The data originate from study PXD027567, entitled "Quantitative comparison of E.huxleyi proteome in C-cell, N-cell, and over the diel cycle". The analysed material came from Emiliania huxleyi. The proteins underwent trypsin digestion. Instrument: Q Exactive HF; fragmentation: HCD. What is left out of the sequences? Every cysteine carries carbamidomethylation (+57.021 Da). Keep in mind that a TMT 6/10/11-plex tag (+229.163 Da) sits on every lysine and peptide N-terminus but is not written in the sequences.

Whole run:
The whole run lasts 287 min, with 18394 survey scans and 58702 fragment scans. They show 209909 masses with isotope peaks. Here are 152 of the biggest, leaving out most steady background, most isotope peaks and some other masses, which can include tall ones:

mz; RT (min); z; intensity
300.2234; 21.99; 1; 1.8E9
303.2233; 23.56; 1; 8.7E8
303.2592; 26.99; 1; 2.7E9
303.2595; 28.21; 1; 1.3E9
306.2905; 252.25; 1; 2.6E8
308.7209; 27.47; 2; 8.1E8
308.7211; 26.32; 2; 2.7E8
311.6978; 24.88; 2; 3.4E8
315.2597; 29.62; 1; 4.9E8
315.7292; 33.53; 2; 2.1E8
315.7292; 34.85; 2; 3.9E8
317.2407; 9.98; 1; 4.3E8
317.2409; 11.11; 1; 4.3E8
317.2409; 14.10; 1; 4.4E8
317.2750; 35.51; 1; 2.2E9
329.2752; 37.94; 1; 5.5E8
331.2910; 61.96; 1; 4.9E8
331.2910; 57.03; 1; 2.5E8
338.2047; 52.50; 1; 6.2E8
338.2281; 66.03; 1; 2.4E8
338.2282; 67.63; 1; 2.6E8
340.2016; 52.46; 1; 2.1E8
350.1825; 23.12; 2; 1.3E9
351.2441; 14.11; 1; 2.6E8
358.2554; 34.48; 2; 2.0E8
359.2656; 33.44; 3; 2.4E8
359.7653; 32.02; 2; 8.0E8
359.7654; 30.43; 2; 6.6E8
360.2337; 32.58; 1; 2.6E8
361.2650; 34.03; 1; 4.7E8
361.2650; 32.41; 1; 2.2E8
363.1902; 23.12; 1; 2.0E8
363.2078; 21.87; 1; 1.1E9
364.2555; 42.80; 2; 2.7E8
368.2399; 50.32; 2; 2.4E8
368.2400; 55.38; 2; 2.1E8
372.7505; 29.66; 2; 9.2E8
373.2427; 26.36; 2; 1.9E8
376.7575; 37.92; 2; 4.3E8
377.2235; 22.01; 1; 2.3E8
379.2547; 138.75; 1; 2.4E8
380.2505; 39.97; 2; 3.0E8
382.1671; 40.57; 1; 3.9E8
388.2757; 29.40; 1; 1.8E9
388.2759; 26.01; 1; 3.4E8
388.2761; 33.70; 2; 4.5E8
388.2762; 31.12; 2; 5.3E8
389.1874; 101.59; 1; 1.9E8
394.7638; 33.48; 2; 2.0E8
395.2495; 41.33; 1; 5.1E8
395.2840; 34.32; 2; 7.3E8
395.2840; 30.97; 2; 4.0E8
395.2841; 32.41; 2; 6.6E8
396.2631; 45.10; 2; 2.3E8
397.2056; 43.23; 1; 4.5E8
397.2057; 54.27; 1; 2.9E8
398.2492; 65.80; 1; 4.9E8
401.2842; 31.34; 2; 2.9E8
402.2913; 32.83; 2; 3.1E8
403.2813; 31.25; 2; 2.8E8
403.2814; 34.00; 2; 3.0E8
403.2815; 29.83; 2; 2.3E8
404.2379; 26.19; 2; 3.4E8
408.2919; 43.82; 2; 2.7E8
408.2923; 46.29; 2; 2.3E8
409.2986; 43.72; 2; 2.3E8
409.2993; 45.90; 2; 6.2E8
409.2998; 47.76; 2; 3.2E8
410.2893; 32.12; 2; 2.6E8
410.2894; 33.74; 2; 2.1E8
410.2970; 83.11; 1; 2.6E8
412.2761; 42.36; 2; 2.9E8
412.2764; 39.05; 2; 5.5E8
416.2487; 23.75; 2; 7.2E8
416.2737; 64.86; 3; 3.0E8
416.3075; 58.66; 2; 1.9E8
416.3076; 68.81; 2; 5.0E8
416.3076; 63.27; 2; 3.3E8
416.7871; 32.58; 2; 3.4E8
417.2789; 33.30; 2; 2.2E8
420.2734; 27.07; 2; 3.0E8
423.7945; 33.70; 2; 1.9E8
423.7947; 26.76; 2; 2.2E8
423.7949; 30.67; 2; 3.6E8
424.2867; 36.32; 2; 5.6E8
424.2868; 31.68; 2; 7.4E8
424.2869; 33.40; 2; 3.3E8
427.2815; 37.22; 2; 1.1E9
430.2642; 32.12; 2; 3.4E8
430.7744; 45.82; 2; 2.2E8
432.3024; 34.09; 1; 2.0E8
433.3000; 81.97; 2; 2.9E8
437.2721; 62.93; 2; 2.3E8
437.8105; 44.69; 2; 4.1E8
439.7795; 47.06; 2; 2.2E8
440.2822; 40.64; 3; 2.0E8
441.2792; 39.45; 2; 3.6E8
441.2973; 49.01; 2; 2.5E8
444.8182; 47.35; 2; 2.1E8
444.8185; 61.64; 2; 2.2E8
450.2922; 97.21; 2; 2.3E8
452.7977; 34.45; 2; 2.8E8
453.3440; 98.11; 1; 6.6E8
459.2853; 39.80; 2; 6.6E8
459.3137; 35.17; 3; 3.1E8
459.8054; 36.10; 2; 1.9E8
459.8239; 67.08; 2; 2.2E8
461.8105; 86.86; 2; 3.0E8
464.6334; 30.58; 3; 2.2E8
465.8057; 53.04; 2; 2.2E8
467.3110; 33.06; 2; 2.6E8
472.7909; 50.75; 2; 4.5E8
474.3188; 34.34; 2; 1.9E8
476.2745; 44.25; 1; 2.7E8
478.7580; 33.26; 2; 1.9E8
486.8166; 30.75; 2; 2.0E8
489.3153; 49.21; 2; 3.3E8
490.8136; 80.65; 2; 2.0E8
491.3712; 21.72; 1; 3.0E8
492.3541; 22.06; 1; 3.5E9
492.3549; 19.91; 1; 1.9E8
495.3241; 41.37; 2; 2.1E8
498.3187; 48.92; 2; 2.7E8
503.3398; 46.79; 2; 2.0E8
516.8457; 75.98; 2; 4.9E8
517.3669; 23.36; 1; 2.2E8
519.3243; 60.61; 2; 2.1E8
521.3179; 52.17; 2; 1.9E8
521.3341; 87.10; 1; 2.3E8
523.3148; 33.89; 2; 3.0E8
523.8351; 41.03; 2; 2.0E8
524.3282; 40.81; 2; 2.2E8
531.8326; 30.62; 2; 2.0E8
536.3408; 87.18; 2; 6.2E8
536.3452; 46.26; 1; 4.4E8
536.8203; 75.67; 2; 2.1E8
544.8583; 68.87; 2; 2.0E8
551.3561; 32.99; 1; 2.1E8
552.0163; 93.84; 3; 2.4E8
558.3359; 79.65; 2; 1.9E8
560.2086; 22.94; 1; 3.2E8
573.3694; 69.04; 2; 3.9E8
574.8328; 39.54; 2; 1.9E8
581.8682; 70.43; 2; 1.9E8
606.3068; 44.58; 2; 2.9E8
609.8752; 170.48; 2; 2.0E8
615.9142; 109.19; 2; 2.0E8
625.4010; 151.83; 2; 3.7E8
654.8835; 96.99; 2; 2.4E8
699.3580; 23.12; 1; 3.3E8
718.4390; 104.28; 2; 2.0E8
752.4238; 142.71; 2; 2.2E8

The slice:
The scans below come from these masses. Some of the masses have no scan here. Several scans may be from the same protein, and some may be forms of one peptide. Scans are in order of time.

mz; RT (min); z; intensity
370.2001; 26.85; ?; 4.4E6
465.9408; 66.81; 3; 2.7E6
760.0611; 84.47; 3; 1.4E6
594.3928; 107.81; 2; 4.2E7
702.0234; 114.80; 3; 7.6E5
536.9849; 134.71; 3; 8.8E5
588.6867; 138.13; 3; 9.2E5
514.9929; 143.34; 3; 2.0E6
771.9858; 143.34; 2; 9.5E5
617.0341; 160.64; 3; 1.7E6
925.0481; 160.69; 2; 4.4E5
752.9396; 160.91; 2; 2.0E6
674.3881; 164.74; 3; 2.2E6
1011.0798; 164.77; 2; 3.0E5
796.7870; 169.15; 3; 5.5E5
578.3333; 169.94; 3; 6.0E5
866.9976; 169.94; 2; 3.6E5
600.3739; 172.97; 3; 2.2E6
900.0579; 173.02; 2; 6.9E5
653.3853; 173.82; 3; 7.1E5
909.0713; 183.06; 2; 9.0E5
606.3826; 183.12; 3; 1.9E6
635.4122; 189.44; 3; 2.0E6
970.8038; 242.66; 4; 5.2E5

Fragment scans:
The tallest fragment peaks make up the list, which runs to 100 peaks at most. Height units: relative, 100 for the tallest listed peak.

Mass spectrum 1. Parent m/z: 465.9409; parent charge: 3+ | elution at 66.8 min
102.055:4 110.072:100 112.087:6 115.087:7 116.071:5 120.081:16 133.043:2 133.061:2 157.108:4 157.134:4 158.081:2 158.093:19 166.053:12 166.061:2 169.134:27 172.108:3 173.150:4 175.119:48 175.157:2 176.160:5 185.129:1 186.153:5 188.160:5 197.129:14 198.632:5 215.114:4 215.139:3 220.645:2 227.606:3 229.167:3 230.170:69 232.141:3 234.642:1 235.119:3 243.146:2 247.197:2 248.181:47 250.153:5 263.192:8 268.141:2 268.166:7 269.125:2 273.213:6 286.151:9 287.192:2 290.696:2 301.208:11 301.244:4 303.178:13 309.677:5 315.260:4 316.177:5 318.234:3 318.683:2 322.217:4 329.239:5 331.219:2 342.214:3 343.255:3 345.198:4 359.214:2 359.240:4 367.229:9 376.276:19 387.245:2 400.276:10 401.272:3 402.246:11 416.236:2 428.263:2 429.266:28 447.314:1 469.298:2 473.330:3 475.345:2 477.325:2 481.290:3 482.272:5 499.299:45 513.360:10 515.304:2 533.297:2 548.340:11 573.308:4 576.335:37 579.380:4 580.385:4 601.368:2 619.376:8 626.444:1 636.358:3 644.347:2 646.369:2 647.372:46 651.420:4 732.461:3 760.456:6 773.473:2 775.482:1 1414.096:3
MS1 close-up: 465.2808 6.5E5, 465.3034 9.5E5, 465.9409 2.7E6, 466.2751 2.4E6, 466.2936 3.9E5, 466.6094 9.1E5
Identified fragments:
- 175.119: y1 +R
- 232.141: y2 +G
- 303.178: y3 +A
- 402.246: y4 +V
- 499.299: y5 +P
- 250.153: y5^2
- 636.358: y6 +H
- 318.683: y6^2
- 301.208: b1 +A
- 429.266: b2 +Q
- 576.335: b3 +F
- 647.372: b4 +A
- 760.456: b5 +I
- 157.108: y1-H2O
- 158.093: y1-NH3
- 215.114: y2-NH3
- 286.151: y3-NH3
- 482.272: y5-NH3
- 273.213: a1
- 401.272: a2
- 548.340: a3
- 619.376: a4
- 732.461: a5
- 157.134: int AI-CO
- 169.134: int PV-CO
- 185.129: int AI
- 197.129: int PV
- 235.119: int HP
- 268.166: int PVA
- 110.072: Imm-H
- 112.087: Imm-R-NH3
- 120.081: Imm-F
- 230.170: intact tag
Leading candidate: AQFAIHPVAGR
Estimated confidence: 0.99
Protein: NAD(P) transhydrogenase, mitochondrial (EHUX00137_LOCUS26173, A0A7S3SSK4)

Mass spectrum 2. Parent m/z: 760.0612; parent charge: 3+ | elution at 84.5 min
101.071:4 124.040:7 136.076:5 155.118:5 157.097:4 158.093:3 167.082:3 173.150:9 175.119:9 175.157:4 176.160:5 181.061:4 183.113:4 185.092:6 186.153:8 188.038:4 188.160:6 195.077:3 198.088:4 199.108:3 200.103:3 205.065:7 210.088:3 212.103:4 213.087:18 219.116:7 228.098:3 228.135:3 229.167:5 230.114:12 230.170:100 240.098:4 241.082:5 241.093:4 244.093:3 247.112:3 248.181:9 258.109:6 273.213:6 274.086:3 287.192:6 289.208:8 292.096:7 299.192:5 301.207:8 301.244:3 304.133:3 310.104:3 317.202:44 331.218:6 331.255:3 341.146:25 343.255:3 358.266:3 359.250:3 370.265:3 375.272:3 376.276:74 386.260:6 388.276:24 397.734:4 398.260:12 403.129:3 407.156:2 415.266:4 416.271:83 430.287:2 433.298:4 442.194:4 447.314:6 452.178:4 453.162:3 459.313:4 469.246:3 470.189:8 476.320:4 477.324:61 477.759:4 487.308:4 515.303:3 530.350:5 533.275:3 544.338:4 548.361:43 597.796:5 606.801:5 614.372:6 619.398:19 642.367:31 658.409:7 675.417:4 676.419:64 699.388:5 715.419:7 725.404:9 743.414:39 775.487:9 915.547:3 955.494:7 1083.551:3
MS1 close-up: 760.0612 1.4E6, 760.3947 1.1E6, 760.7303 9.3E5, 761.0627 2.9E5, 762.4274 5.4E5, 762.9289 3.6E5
Identified fragments:
- 376.276: y1 +K
- 477.324: y2 +T
- 548.361: y3 +A
- 619.398: y4 +A
- 676.419: y5 +G
- 775.487: y6 +V
- 317.202: b1 +S
- 416.271: b2 +V
- 642.367: b4 +PE
- 743.414: b5 +T
- 955.494: b7 +PD
- 1083.551: b8 +Q
- 358.266: y1-H2O
- 359.250: y1-NH3
- 459.313: y2-H2O
- 530.350: y3-H2O
- 658.409: y5-H2O
- 915.547: y8-CH4SO
- 398.260: b2-H2O
- 725.404: b5-H2O
- 289.208: a1
- 388.276: a2
- 614.372: a4
- 715.419: a5
- 157.097: int VG
- 185.092: int PD-CO
- 199.108: int TP
- 200.103: int GAA
- 205.065: int GM(ox)
- 213.087: int PD
- 219.116: int M(ox)V-CO
- 228.135: int VGA
- 230.114: int QE-CO
- 240.098: int QE-H2O
- 244.093: int DQ
- 247.112: int M(ox)V
- 258.109: int QE
- 274.086: int SGM(ox)-H2O
- 292.096: int SGM(ox)
- 304.133: int GM(ox)V
- 341.146: int PDQ
- 442.194: int TPDQ
- 470.189: int PDQE
- 101.071: Imm-Q
- 230.170: intact tag
Leading candidate: SVPETPDQESGM(ox)VGAATK
Estimated confidence: 0.99
Protein: Bicarbonate transporter-like transmembrane domain-containing protein (EMIHUDRAFT_120259, R1DLI8)

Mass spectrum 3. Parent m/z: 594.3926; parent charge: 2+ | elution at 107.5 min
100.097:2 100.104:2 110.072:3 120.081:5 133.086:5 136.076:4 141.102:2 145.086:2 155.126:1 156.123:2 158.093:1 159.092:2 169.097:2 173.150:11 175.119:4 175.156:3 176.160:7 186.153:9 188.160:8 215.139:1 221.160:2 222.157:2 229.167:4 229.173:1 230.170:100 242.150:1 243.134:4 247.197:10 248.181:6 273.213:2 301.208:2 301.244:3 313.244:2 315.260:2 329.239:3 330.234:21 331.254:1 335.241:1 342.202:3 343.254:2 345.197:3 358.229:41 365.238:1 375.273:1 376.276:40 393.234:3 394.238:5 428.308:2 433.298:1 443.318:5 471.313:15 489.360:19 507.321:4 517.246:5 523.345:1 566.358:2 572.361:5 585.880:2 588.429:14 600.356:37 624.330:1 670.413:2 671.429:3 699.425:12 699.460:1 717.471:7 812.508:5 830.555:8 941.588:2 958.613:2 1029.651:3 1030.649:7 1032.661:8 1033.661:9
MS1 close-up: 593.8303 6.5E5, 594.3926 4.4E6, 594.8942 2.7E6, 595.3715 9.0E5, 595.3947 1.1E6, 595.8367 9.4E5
Identified fragments:
- 376.276: y1 +K
- 489.360: y2 +L
- 588.429: y3 +V
- 717.471: y4 +E
- 830.555: y5 +L
- 301.208: b1 +A
- 358.229: b2 +G
- 471.313: b3 +L
- 600.356: b4 +E
- 699.425: b5 +V
- 812.508: b6 +L
- 699.460: y4-H2O
- 273.213: a1
- 330.234: a2
- 443.318: a3
- 572.361: a4
- 671.429: a5
- 585.880: precursor-NH3^2
- 215.139: int LE-CO
- 243.134: int LE
- 342.202: int LEV
- 230.170: intact tag
Leading candidate: AGLEVLK
Estimated confidence: 0.99
Protein: Guanine nucleotide-binding protein-like 1 (EMIHUDRAFT_242840, R1CAR3)

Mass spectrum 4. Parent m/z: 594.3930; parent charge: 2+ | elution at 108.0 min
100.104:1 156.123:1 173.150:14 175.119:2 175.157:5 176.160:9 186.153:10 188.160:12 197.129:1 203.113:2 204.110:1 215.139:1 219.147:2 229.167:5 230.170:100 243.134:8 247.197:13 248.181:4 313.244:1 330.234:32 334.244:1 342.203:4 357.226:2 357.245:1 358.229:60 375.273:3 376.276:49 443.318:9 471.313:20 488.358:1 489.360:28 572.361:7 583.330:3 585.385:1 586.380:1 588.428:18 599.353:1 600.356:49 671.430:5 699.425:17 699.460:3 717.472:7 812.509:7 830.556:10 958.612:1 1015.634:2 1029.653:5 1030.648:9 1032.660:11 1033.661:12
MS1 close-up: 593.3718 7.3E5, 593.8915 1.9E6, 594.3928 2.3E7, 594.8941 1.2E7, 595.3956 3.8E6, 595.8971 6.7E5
The same precursor as scan 3. Recurring here: scan 3's b4, b5, b6, y1, y2, y3, y4 and y5.
Identified fragments:
- 376.276: y1 +K
- 489.360: y2 +L
- 588.428: y3 +V
- 717.472: y4 +E
- 830.556: y5 +L
- 358.229: b2 +AG
- 471.313: b3 +L
- 600.356: b4 +E
- 699.425: b5 +V
- 812.509: b6 +L
- 699.460: y4-H2O
- 330.234: a2
- 443.318: a3
- 572.361: a4
- 671.430: a5
- 585.385: precursor-H2O^2
- 215.139: int LE-CO
- 243.134: int LE
- 342.203: int LEV
- 230.170: intact tag
Leading candidate: AGLEVLK
Estimated confidence: 0.95
Protein: Guanine nucleotide-binding protein-like 1 (EMIHUDRAFT_242840, R1CAR3)

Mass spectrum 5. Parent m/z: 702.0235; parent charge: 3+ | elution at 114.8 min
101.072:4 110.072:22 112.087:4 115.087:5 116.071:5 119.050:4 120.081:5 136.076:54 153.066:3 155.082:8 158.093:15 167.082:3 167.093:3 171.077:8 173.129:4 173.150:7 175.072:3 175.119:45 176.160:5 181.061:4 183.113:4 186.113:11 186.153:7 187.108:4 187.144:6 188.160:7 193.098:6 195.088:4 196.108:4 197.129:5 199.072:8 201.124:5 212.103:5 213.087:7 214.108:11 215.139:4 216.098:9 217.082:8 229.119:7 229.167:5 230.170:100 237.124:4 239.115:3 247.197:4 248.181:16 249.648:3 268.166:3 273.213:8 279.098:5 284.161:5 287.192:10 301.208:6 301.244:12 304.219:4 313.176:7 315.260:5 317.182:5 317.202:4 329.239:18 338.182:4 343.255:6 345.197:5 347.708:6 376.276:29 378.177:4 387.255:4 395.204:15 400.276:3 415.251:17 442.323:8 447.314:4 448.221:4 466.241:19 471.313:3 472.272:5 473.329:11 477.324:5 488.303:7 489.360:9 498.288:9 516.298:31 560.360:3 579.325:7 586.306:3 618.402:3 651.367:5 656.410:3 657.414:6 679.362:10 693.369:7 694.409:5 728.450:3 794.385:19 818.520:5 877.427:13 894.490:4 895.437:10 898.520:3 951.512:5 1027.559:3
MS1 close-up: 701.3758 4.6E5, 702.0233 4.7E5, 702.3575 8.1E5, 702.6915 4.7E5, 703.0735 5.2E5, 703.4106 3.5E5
Identified fragments:
- 175.119: y1 +R
- 338.182: y2 +Y
- 395.204: y3 +G
- 466.241: y4 +A
- 579.325: y5 +I
- 693.369: y6 +N
- 287.192: b1 +G
- 415.251: b2 +Q
- 516.298: b3 +T
- 679.362: b4 +Y
- 794.385: b5 +D
- 895.437: b6 +T
- 158.093: y1-NH3
- 378.177: y3-NH3
- 498.288: b3-H2O
- 877.427: b6-H2O
- 387.255: a2
- 488.303: a3
- 651.367: a4
- 101.072: Imm-Q
- 112.087: Imm-R-NH3
- 136.076: Imm-Y
- 230.170: intact tag
Leading candidate: GQTYDTLSSQTNIAGYR
Estimated confidence: 0.99
Protein: NAD(P) transhydrogenase, mitochondrial (EHUX00137_LOCUS26173, A0A7S3SSK4)

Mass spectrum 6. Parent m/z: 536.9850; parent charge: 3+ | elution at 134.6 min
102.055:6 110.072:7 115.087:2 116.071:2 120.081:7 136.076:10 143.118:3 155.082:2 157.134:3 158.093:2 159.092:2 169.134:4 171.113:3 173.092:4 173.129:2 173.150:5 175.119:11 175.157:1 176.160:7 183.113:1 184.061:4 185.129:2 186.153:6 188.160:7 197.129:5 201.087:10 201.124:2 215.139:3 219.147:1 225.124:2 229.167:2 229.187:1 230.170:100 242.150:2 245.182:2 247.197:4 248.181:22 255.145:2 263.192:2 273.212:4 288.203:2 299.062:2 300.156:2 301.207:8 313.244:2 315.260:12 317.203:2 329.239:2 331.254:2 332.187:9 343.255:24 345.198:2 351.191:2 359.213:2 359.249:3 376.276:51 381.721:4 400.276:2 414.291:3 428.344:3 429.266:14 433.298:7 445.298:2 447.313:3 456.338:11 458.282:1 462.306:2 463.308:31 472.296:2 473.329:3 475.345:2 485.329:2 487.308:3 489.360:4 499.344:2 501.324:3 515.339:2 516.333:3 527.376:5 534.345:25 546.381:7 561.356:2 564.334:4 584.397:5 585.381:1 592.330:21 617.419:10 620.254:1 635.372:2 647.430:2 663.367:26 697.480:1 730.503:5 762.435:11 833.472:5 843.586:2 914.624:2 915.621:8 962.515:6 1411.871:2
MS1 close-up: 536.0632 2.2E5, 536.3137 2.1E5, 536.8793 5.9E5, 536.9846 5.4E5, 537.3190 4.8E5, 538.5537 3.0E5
Identified fragments:
- 376.276: y1 +K
- 463.308: y2 +S
- 534.345: y3 +A
- 647.430: y4 +I
- 301.207: b1 +A
- 429.266: b2 +Q
- 592.330: b3 +Y
- 663.367: b4 +A
- 762.435: b5 +V
- 833.472: b6 +A
- 962.515: b7 +E
- 359.249: y1-NH3
- 445.298: y2-H2O
- 516.333: y3-H2O
- 273.212: a1
- 564.334: a3
- 635.372: a4
- 242.150: int AVA
- 300.156: int VAE
- 102.055: Imm-E
- 136.076: Imm-Y
- 230.170: intact tag
Leading candidate: AQYAVAEIASK
Estimated confidence: 0.99
Protein: NAD(P) transhydrogenase, mitochondrial (EHUX00137_LOCUS26173, A0A7S3SSK4)

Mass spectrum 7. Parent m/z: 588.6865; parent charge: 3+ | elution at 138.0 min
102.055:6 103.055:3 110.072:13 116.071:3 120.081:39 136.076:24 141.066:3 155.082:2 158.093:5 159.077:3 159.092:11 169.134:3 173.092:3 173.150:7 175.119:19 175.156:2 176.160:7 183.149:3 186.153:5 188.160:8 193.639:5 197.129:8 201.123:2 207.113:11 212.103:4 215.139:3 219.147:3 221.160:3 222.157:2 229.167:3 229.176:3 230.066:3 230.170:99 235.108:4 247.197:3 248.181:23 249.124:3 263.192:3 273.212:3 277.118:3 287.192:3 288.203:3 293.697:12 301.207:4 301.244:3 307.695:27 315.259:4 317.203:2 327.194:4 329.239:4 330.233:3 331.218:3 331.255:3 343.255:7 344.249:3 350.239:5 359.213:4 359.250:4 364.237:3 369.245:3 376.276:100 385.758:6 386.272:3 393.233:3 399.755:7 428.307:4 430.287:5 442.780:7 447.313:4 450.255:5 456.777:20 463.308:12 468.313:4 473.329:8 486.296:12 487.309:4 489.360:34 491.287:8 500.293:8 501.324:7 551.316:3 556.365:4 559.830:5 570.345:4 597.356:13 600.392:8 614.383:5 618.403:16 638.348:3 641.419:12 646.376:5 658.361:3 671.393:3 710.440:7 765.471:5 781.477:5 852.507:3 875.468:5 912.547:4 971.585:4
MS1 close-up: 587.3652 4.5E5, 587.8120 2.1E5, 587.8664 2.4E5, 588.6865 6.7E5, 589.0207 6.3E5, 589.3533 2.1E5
Identified fragments:
- 376.276: y1 +K
- 489.360: y2 +L
- 618.403: y3 +E
- 765.471: y4 +F
- 852.507: y5 +S
- 386.272: b1 +R
- 193.639: b1^2
- 614.383: b3 +VE
- 307.695: b3^2
- 364.237: b4^2 +L
- 399.755: b5^2 +A
- 912.547: b6 +N
- 456.777: b6^2
- 500.293: b7^2 +S
- 638.348: b9^2 +FE
- 359.250: y1-NH3
- 600.392: y3-H2O
- 468.313: b2-NH3
- 597.356: b3-NH3
- 710.440: b4-NH3
- 781.477: b5-NH3
- 491.287: b7-H2O^2
- 102.055: Imm-E
- 120.081: Imm-F
- 230.170: intact tag
Leading candidate: RVELANSFELK
Estimated confidence: 0.99
Protein: COP9 signalosome complex subunit 6 (EHUX00137_LOCUS45988, A0A7S3X6C1)

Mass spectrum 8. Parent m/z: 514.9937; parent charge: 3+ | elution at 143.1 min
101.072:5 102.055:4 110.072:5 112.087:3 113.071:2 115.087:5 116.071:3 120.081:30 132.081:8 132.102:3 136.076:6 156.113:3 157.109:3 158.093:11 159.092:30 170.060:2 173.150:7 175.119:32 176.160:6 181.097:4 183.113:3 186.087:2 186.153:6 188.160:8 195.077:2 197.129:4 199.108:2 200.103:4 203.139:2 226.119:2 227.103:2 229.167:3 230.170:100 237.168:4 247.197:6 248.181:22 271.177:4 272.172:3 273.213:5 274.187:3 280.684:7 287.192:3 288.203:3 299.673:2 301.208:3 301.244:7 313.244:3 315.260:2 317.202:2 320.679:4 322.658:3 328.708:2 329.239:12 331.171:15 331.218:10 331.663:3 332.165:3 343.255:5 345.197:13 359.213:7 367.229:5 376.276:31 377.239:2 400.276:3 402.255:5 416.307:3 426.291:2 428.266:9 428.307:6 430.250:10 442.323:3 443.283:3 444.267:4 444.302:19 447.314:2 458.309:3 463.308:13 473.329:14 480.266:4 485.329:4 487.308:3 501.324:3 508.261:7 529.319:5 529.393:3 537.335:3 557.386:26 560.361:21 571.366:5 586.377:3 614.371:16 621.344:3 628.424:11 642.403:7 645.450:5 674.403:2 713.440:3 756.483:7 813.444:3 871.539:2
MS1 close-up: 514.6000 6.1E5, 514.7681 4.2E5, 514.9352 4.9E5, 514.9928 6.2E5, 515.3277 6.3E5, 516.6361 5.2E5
Identified fragments:
- 376.276: y1 +K
- 463.308: y2 +S
- 560.361: y3 +P
- 280.684: y3^2
- 674.403: y4 +N
- 367.229: y8^3
- 331.218: b1 +T
- 444.302: b2 +L
- 557.386: b3 +L
- 628.424: b4 +A
- 756.483: b5 +Q
- 272.172: y3-NH3^2
- 426.291: b2-H2O
- 416.307: a2
- 529.393: a3
- 101.072: Imm-Q
- 230.170: intact tag
Leading candidate: TLLAQINPSK
Estimated confidence: 0.99
Protein: NAD(P) transhydrogenase, mitochondrial (EHUX00137_LOCUS26173, A0A7S3SSK4)

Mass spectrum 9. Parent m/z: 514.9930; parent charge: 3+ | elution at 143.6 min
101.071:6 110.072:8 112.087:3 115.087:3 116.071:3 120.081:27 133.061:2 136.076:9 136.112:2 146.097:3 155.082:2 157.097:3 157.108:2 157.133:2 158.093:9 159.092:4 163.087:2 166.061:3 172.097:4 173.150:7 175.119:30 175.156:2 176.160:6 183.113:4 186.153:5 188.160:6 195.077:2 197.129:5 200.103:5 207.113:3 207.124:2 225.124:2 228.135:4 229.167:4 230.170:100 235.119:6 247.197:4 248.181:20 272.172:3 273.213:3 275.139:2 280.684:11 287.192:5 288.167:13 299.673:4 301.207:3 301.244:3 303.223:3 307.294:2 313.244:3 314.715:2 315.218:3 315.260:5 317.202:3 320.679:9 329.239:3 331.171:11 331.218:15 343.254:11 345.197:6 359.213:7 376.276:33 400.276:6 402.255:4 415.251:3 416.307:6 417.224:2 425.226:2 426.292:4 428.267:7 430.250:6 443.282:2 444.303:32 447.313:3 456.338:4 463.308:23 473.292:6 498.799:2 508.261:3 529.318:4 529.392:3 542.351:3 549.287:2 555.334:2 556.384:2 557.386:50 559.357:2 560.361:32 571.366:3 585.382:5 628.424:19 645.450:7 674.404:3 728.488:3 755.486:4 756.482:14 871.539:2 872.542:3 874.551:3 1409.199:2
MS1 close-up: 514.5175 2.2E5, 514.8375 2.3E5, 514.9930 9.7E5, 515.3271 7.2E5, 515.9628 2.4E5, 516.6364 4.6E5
The same precursor as scan 8. The peaks in common include scan 8's b3, b4, b5, y1, y2, y3, y3^2 and y4.
Identified fragments:
- 376.276: y1 +K
- 463.308: y2 +S
- 560.361: y3 +P
- 280.684: y3^2
- 674.404: y4 +N
- 331.218: b1 +T
- 444.303: b2 +L
- 557.386: b3 +L
- 628.424: b4 +A
- 756.482: b5 +Q
- 542.351: y3-H2O
- 272.172: y3-NH3^2
- 426.292: b2-H2O
- 303.223: a1
- 416.307: a2
- 529.392: a3
- 728.488: a5
- 101.071: Imm-Q
- 230.170: intact tag
Leading candidate: TLLAQINPSK
Estimated confidence: 0.99
Protein: NAD(P) transhydrogenase, mitochondrial (EHUX00137_LOCUS26173, A0A7S3SSK4)

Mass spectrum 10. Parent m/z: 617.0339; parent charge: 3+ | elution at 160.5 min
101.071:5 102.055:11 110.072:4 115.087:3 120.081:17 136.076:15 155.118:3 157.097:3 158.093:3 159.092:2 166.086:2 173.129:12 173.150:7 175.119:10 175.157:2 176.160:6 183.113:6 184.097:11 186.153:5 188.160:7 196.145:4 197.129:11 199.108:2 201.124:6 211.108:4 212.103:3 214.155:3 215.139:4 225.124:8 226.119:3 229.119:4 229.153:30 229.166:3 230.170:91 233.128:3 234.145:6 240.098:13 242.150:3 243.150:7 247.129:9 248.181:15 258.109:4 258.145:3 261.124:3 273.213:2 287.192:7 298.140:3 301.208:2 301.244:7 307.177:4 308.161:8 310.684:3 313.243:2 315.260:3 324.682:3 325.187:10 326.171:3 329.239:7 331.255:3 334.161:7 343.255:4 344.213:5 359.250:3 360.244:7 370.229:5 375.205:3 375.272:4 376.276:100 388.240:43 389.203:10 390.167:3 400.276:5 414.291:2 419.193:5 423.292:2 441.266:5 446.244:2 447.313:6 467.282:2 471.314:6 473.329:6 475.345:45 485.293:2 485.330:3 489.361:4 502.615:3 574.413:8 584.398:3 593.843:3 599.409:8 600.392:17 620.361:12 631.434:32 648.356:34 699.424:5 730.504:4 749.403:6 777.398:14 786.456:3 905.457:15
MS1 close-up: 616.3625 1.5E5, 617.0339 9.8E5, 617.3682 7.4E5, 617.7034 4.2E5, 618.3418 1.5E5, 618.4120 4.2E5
Identified fragments:
- 376.276: y1 +K
- 475.345: y2 +V
- 574.413: y3 +V
- 631.434: y4 +G
- 730.504: y5 +V
- 287.192: b1 +G
- 388.240: b2 +T
- 485.293: b3 +P
- 648.356: b4 +Y
- 777.398: b5 +E
- 905.457: b6 +Q
- 359.250: y1-NH3
- 370.229: b2-H2O
- 467.282: b3-H2O
- 360.244: a2
- 620.361: a4
- 749.403: a5
- 258.145: int TVG
- 390.167: int PYE
- 101.071: Imm-Q
- 102.055: Imm-E
- 136.076: Imm-Y
- 230.170: intact tag
Leading candidate: GTPYEQLTVGVVK
Estimated confidence: 0.99
Protein: NAD(P) transhydrogenase, mitochondrial (EHUX00137_LOCUS26173, A0A7S3SSK4)

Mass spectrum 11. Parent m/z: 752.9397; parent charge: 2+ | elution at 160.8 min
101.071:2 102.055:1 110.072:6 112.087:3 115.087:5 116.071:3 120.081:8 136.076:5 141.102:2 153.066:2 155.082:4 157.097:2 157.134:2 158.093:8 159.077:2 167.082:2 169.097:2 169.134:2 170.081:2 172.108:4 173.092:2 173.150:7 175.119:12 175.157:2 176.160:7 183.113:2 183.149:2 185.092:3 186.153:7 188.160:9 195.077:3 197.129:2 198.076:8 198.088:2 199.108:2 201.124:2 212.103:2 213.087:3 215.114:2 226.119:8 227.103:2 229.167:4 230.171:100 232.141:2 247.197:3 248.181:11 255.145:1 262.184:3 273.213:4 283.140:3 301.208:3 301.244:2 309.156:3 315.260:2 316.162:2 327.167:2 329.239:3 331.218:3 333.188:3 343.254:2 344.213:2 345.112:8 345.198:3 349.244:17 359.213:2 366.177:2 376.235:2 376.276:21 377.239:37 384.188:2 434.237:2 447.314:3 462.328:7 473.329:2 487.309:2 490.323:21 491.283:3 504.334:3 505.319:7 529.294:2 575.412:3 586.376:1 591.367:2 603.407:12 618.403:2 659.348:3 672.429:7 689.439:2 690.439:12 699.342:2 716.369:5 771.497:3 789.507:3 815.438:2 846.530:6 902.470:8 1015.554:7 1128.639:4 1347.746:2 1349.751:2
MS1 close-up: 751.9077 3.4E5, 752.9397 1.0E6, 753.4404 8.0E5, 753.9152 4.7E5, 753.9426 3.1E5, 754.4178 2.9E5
Identified fragments:
- 175.119: y1 +R
- 232.141: y2 +G
- 333.188: y3 +T
- 434.237: y4 +T
- 659.348: y6 +PQ
- 716.369: y7 +G
- 815.438: y8 +V
- 902.470: y9 +S
- 1015.554: y10 +L
- 1128.639: y11 +L
- 377.239: b1 +F
- 490.323: b2 +L
- 603.407: b3 +L
- 690.439: b4 +S
- 789.507: b5 +V
- 846.530: b6 +G
- 158.093: y1-NH3
- 215.114: y2-NH3
- 316.162: y3-NH3
- 699.342: y7-NH3
- 672.429: b4-H2O
- 771.497: b5-H2O
- 349.244: a1
- 462.328: a2
- 575.412: a3
- 283.140: int GPQ
- 309.156: int PQT-H2O
- 327.167: int PQT
- 384.188: int GPQT
- 101.071: Imm-Q
- 112.087: Imm-R-NH3
- 120.081: Imm-F
- 230.171: intact tag
Leading candidate: FLLSVGPQTTGR
Estimated confidence: 0.99
Protein: NAD(P) transhydrogenase, mitochondrial (EHUX00137_LOCUS26173, A0A7S3SSK4)

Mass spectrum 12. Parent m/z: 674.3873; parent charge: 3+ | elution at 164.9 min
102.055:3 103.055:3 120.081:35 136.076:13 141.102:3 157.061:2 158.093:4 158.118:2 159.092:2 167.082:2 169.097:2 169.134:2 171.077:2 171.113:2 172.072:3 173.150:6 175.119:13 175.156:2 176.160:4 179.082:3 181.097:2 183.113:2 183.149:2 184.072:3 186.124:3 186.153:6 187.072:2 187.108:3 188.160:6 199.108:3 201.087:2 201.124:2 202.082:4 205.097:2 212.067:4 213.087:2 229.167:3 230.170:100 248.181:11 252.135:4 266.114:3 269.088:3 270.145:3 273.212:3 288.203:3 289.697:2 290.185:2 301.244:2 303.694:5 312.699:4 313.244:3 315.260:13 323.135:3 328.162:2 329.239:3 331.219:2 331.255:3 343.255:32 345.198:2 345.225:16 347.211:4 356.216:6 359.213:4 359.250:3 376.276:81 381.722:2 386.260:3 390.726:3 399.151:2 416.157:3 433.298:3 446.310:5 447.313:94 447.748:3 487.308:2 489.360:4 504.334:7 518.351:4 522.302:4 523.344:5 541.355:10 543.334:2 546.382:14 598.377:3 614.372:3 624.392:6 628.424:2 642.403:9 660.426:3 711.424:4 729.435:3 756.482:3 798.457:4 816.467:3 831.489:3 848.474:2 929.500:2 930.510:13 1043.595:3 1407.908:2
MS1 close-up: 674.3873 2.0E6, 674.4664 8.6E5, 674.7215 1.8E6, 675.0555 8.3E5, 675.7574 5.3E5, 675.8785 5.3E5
Identified fragments:
- 376.276: y1 +K
- 447.313: y2 +A
- 546.382: y3 +V
- 660.426: y4 +N
- 831.489: y6 +GN
- 343.255: b1 +L
- 541.355: b3 +PT
- 642.403: b4 +T
- 729.435: b5 +S
- 816.467: b6 +S
- 930.510: b7 +N
- 1043.595: b8 +L
- 359.250: y1-NH3
- 523.344: b3-H2O
- 624.392: b4-H2O
- 711.424: b5-H2O
- 798.457: b6-H2O
- 315.260: a1
- 171.113: int VA
- 172.072: int GN
- 181.097: int PT-H2O
- 184.072: int SN-H2O
- 199.108: int PT
- 202.082: int SN
- 205.097: int FG
- 328.162: int NNV
- 120.081: Imm-F
- 230.170: intact tag
Leading candidate: LPTTSSNLFGNNVAK
Estimated confidence: 0.99
Protein: NAD(P) transhydrogenase, mitochondrial (EHUX00137_LOCUS26173, A0A7S3SSK4)

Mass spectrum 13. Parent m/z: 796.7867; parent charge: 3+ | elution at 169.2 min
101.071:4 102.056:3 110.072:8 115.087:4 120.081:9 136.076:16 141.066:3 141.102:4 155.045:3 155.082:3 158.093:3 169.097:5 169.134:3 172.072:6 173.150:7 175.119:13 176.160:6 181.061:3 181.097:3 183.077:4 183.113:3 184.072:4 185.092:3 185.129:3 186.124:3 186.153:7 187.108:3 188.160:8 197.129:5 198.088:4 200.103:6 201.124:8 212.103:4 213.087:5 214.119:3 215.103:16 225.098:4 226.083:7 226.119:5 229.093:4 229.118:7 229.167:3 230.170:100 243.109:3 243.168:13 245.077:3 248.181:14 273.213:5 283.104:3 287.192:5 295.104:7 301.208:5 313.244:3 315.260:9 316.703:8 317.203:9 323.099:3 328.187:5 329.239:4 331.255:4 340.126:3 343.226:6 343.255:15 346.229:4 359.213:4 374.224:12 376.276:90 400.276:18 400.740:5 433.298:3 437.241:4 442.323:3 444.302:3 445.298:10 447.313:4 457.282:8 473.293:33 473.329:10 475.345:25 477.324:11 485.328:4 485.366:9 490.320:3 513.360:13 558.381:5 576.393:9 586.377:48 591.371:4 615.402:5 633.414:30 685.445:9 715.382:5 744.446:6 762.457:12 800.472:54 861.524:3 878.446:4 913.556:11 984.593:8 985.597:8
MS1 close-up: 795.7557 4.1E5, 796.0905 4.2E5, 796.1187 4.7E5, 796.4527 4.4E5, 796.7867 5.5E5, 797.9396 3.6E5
Identified fragments:
- 376.276: y1 +K
- 475.345: y2 +V
- 576.393: y3 +T
- 633.414: y4 +G
- 762.457: y5 +E
- 861.524: y6 +V
- 287.192: b1 +G
- 374.224: b2 +S
- 473.293: b3 +V
- 586.377: b4 +I
- 685.445: b5 +V
- 800.472: b6 +D
- 913.556: b7 +L
- 984.593: b8 +A
- 558.381: y3-H2O
- 615.402: y4-H2O
- 744.446: y5-H2O
- 346.229: a2
- 445.298: a3
- 229.093: int NGG
- 328.187: int IVD
- 101.071: Imm-Q
- 102.056: Imm-E
- 230.170: intact tag
- 985.597: b8+i
Leading candidate: GSVIVDLAAQNGGNVEGTVK via the M+2 peak
Estimated confidence: 0.98
Protein: NAD(P) transhydrogenase, mitochondrial (EHUX00137_LOCUS26173, A0A7S3SSK4)

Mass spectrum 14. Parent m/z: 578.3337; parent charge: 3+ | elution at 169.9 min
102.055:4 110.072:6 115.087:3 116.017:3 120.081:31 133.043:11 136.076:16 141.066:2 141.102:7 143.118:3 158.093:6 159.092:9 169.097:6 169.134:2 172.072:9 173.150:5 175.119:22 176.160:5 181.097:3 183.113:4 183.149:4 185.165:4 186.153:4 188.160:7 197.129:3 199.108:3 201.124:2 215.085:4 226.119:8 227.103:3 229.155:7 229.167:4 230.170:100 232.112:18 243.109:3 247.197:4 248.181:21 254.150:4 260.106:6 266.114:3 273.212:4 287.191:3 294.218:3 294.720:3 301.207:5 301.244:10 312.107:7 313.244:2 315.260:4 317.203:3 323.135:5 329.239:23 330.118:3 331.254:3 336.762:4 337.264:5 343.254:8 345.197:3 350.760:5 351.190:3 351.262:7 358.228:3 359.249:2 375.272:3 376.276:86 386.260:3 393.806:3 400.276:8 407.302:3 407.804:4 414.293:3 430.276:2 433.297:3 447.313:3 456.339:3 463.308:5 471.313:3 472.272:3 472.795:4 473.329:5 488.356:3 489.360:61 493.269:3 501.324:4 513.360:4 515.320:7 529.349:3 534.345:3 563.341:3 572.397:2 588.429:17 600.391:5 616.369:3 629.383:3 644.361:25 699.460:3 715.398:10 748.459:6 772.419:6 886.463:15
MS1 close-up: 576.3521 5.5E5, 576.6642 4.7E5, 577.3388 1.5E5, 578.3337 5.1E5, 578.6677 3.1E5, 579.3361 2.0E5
Identified fragments:
- 376.276: y1 +K
- 489.360: y2 +L
- 588.429: y3 +V
- 294.720: y3^2
- 748.459: y4 +C
- 329.239: b1 +V
- 515.320: b2 +W
- 644.361: b3 +E
- 715.398: b4 +A
- 772.419: b5 +G
- 886.463: b6 +N
- 359.249: y1-NH3
- 301.244: a1
- 616.369: a3
- 243.109: int AGN
- 102.055: Imm-E
- 133.043: Imm-C(cam)
- 159.092: Imm-W
- 230.170: intact tag
Leading candidate: VWEAGNVCVLK
Estimated confidence: 0.99
Protein: NAD(P) transhydrogenase, mitochondrial (EHUX00137_LOCUS26173, A0A7S3SSK4)

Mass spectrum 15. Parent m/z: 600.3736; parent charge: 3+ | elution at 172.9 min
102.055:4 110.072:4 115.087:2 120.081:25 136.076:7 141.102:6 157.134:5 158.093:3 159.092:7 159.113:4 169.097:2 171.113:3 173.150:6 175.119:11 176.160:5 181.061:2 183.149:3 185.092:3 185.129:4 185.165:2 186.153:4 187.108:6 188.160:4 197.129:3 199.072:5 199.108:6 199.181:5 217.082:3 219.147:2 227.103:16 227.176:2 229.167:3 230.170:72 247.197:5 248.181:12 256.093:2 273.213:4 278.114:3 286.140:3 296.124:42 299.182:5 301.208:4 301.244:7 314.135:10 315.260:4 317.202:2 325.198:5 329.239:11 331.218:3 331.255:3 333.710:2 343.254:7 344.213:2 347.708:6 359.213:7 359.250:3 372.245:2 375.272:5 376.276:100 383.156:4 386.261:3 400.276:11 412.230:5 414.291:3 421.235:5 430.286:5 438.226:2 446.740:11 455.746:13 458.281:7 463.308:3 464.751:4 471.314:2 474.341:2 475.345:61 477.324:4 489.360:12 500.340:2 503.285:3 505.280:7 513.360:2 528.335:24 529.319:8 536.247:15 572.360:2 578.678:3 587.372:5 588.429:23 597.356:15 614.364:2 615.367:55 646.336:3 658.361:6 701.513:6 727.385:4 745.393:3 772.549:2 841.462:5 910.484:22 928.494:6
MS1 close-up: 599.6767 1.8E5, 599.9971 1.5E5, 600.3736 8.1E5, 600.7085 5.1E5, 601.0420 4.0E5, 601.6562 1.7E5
Identified fragments:
- 376.276: y1 +K
- 475.345: y2 +V
- 588.429: y3 +L
- 701.513: y4 +L
- 772.549: y5 +A
- 329.239: b1 +V
- 400.276: b2 +A
- 528.335: b3 +Q
- 615.367: b4 +S
- 841.462: b6 +PE
- 928.494: b7 +S
- 359.250: y1-NH3
- 471.314: y7-NH3^2
- 597.356: b4-H2O
- 910.484: b7-H2O
- 301.244: a1
- 500.340: a3
- 587.372: a4
- 157.134: int AL-CO
- 159.113: int SV-CO
- 169.097: int SV-H2O
- 171.113: int VA
- 185.092: int SP
- 185.129: int AL
- 187.108: int SV
- 199.072: int ES-H2O
- 199.108: int PE-CO
- 199.181: int LL-CO
- 217.082: int ES
- 227.103: int PE
- 227.176: int LL
- 296.124: int SPE-H2O
- 314.135: int SPE
- 102.055: Imm-E
- 230.170: intact tag
Leading candidate: VAQSPESVALLVK
Estimated confidence: 0.99
Protein: NAD(P) transhydrogenase, mitochondrial (EHUX00137_LOCUS26173, A0A7S3SSK4)

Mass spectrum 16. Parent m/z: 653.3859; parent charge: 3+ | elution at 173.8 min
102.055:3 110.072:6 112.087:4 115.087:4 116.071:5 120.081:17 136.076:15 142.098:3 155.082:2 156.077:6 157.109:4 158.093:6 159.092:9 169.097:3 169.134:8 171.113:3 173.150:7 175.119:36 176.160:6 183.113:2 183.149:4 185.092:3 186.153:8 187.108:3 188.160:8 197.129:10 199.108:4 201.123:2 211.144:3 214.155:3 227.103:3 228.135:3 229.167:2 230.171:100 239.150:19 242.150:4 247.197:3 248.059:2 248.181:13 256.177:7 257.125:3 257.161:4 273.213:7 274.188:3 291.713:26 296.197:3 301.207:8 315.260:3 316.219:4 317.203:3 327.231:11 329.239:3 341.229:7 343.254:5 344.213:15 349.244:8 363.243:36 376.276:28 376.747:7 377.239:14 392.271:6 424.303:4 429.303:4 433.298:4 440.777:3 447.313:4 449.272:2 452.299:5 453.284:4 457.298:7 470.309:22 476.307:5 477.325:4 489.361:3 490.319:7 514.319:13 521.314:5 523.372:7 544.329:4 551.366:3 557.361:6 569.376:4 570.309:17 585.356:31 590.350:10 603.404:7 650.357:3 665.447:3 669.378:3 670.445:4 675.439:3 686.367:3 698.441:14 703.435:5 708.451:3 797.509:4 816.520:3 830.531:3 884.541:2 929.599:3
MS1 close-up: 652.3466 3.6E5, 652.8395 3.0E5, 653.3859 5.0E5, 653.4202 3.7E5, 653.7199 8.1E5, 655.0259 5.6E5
Identified fragments:
- 175.119: y1 +R
- 274.188: y2 +V
- 470.309: y4 +PV
- 363.243: y6^2 +VR
- 344.213: b1 +N
- 457.298: b2 +L
- 514.319: b3 +G
- 585.356: b4 +A
- 698.441: b5 +L
- 797.509: b6 +V
- 884.541: b7 +S
- 157.109: y1-H2O
- 158.093: y1-NH3
- 256.177: y2-H2O
- 257.161: y2-NH3
- 452.299: y4-H2O
- 453.284: y4-NH3
- 708.451: y6-NH3
- 316.219: a1
- 429.303: a2
- 557.361: a4
- 670.445: a5
- 242.150: int LGA
- 296.197: int PVV
- 112.087: Imm-R-NH3
- 136.076: Imm-Y
- 230.171: intact tag
Leading candidate: NLGALVSAYDVRPVVR
Estimated confidence: 0.99
Protein: NAD(P) transhydrogenase, mitochondrial (EHUX00137_LOCUS26173, A0A7S3SSK4)
Likely also present: FVNLLNK/2 at m/z 653.42, with y1 376.276, b2 476.307, y2 490.319, b3 590.350, y3 603.404, b4 703.435, b5 816.520, y5 830.531, y6 929.599

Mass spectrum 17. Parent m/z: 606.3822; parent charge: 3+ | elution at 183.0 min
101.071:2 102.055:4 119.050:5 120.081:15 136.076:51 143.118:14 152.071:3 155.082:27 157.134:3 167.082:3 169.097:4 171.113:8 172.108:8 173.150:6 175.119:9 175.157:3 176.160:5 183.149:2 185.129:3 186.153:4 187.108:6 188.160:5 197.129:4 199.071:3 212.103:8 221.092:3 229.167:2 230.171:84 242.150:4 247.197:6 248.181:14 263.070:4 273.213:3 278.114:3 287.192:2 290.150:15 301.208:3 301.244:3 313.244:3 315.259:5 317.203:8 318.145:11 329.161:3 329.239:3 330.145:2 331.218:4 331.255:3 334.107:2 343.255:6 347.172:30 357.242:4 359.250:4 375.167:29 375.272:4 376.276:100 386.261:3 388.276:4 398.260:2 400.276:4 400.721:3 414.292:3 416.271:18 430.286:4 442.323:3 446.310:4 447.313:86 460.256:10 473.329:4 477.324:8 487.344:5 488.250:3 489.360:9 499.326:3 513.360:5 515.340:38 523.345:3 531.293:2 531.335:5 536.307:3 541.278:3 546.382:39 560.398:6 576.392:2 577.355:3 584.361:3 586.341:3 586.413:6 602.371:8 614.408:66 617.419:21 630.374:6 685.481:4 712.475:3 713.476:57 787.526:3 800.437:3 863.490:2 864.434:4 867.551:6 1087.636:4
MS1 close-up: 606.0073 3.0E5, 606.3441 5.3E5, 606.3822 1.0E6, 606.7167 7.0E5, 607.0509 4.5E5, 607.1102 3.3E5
Identified fragments:
- 376.276: y1 +K
- 447.313: y2 +A
- 546.382: y3 +V
- 617.419: y4 +A
- 787.526: y6 +GL
- 602.371: y10^2
- 317.203: b1 +S
- 416.271: b2 +V
- 515.340: b3 +V
- 614.408: b4 +V
- 713.476: b5 +V
- 867.551: b7 +PG
- 1087.636: b9 +YG
- 359.250: y1-NH3
- 430.286: y2-NH3
- 357.242: y5-NH3^2
- 398.260: b2-H2O
- 388.276: a2
- 487.344: a3
- 586.413: a4
- 685.481: a5
- 143.118: int GL-CO
- 155.082: int PG
- 157.134: int LA-CO
- 171.113: int GL
- 185.129: int LA
- 197.129: int VP
- 221.092: int GY
- 242.150: int GLA
- 278.114: int GYG
- 318.145: int PGY
- 375.167: int PGYG
- 488.250: int PGYGL
- 136.076: Imm-Y
- 230.171: intact tag
Leading candidate: SVVVVPGYGLAVAK
Estimated confidence: 0.99
Protein: NAD(P) transhydrogenase, mitochondrial (EHUX00137_LOCUS26173, A0A7S3SSK4)

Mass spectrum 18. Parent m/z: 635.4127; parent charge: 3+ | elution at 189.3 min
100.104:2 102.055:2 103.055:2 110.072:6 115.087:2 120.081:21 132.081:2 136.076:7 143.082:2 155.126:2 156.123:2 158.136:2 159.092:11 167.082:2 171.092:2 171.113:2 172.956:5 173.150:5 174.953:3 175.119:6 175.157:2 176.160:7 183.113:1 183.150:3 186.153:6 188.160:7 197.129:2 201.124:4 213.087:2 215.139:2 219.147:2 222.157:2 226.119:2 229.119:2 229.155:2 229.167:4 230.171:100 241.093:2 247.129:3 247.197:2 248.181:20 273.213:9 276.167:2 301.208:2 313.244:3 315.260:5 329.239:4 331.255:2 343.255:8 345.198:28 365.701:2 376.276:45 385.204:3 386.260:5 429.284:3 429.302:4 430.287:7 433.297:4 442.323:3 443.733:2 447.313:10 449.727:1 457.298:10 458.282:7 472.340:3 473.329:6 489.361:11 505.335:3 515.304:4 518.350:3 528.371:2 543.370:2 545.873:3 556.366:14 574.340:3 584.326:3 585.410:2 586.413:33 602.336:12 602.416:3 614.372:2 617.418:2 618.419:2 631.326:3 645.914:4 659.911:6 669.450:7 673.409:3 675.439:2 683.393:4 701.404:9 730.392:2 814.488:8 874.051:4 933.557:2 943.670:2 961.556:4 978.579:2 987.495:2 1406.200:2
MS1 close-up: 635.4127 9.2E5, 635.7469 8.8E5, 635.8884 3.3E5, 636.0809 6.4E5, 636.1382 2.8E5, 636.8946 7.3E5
Identified fragments:
- 376.276: y1 +K
- 489.361: y2 +L
- 586.413: y3 +P
- 943.670: y4 +K
- 472.340: y4^2
- 545.873: y5^2 +F
- 602.416: y6^2 +L
- 345.198: b1 +D
- 458.282: b2 +I
- 515.304: b3 +G
- 602.336: b4 +S
- 701.404: b5 +V
- 814.488: b6 +L
- 961.556: b7 +F
- 659.911: b8^2 +K
- 584.326: b4-H2O
- 683.393: b5-H2O
- 430.287: a2
- 574.340: a4
- 673.409: a5
- 933.557: a7
- 618.419: int LFK
- 120.081: Imm-F
- 230.171: intact tag
Leading candidate: DIGSVLFKPLK
Estimated confidence: 0.99
Protein: NAD(P) transhydrogenase, mitochondrial (EHUX00137_LOCUS26173, A0A7S3SSK4)

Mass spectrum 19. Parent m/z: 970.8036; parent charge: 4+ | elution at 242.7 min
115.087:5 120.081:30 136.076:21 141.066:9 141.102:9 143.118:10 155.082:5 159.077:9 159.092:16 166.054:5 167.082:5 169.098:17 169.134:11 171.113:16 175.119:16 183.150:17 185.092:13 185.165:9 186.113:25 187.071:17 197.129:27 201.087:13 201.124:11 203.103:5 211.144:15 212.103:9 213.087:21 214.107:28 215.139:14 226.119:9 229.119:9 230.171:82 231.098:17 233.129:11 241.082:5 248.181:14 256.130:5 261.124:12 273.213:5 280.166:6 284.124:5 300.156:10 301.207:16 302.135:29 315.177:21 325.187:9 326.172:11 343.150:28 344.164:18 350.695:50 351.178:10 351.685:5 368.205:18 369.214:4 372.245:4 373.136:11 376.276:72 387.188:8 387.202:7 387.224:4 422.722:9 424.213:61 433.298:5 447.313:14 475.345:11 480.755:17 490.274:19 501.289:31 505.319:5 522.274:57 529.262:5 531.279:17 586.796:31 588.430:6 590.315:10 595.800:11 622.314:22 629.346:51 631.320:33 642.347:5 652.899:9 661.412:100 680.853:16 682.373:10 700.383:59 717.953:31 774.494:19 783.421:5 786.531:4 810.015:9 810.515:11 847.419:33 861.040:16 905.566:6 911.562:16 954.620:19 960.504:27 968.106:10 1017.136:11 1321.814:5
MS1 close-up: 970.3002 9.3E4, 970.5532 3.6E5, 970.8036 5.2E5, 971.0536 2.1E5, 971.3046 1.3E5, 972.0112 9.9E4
Identified fragments:
- 376.276: y1 +K
- 475.345: y2 +V
- 588.430: y3 +L
- 786.531: y5 +PT
- 954.620: y7 +PA
- 1321.814: y10 +PNR
- 661.412: y10^2
- 717.953: y11^2 +I
- 774.494: y12^2 +L
- 810.015: y13^2 +A
- 1017.136: y17^2
- 301.207: b1 +A
- 372.245: b2 +A
- 501.289: b3 +E
- 629.346: b4 +Q
- 700.383: b5 +A
- 847.419: b6 +M(ox)
- 960.504: b7 +L
- 652.899: y10-NH3^2
- 682.373: b5-H2O
- 783.421: b6-CH4SO
- 273.213: a1
- 284.124: int TEA-H2O
- 300.156: int EAV
- 302.135: int TEA
- 325.187: int IPN
- 368.205: int PNR
- 373.136: int ADAD
- 387.224: int ITTA
- 230.171: intact tag
- 810.515: y13^2+i
Leading candidate: AAEQAM(ox)LTEAVADADIVITTALIPNRPAPTLVK via the M+2 peak
Estimated confidence: 0.99
Protein: NAD(P) transhydrogenase, mitochondrial (EHUX00137_LOCUS26173, A0A7S3SSK4)

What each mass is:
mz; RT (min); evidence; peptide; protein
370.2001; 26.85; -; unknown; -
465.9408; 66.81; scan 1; AQFAIHPVAGR; NAD(P) transhydrogenase, mitochondrial (A0A7S3SSK4)
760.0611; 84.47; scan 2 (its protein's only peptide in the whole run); SVPETPDQESGM(ox)VGAATK; Bicarbonate transporter-like transmembrane domain-containing protein (R1DLI8) (rests on one peptide)
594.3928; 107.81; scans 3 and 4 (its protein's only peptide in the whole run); AGLEVLK; Guanine nucleotide-binding protein-like 1 (R1CAR3) (rests on one peptide)
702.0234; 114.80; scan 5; GQTYDTLSSQTNIAGYR; NAD(P) transhydrogenase, mitochondrial (A0A7S3SSK4)
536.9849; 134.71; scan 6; AQYAVAEIASK; NAD(P) transhydrogenase, mitochondrial (A0A7S3SSK4)
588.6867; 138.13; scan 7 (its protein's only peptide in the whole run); RVELANSFELK; COP9 signalosome complex subunit 6 (A0A7S3X6C1) (rests on one peptide)
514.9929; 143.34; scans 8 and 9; TLLAQINPSK; NAD(P) transhydrogenase, mitochondrial (A0A7S3SSK4)
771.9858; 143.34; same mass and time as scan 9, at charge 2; TLLAQINPSK; NAD(P) transhydrogenase, mitochondrial (A0A7S3SSK4)
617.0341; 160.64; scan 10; GTPYEQLTVGVVK; NAD(P) transhydrogenase, mitochondrial (A0A7S3SSK4)
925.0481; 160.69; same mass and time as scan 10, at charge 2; GTPYEQLTVGVVK; NAD(P) transhydrogenase, mitochondrial (A0A7S3SSK4)
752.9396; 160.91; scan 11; FLLSVGPQTTGR; NAD(P) transhydrogenase, mitochondrial (A0A7S3SSK4)
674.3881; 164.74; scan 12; LPTTSSNLFGNNVAK; NAD(P) transhydrogenase, mitochondrial (A0A7S3SSK4)
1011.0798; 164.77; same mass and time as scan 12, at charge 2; LPTTSSNLFGNNVAK; NAD(P) transhydrogenase, mitochondrial (A0A7S3SSK4)
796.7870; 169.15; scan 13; GSVIVDLAAQNGGNVEGTVK via the M+2 peak; NAD(P) transhydrogenase, mitochondrial (A0A7S3SSK4)
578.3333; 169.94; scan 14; VWEAGNVCVLK; NAD(P) transhydrogenase, mitochondrial (A0A7S3SSK4)
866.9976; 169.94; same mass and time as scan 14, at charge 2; VWEAGNVCVLK; NAD(P) transhydrogenase, mitochondrial (A0A7S3SSK4)
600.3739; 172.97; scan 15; VAQSPESVALLVK; NAD(P) transhydrogenase, mitochondrial (A0A7S3SSK4)
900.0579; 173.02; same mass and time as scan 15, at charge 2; VAQSPESVALLVK; NAD(P) transhydrogenase, mitochondrial (A0A7S3SSK4)
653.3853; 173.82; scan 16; NLGALVSAYDVRPVVR; NAD(P) transhydrogenase, mitochondrial (A0A7S3SSK4)
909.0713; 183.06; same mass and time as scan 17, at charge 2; SVVVVPGYGLAVAK; NAD(P) transhydrogenase, mitochondrial (A0A7S3SSK4)
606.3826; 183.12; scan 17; SVVVVPGYGLAVAK; NAD(P) transhydrogenase, mitochondrial (A0A7S3SSK4)
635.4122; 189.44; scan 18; DIGSVLFKPLK; NAD(P) transhydrogenase, mitochondrial (A0A7S3SSK4)
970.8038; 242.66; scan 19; AAEQAM(ox)LTEAVADADIVITTALIPNRPAPTLVK via the M+2 peak; NAD(P) transhydrogenase, mitochondrial (A0A7S3SSK4)

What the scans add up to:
- Scans 1, 5, 6, 8, 9, 10, 11, 12, 13, 14, 15, 16, 17, 18 and 19: 14 peptides of NAD(P) transhydrogenase, mitochondrial (EHUX00137_LOCUS26173, A0A7S3SSK4). These scans cover residues 48-60, 69-81, 140-149, 177-193, 239-254, 289-321, 331-350, 372-398, 865-875, 907-931, 939-949 and 1013-1023 of its 1063 residues.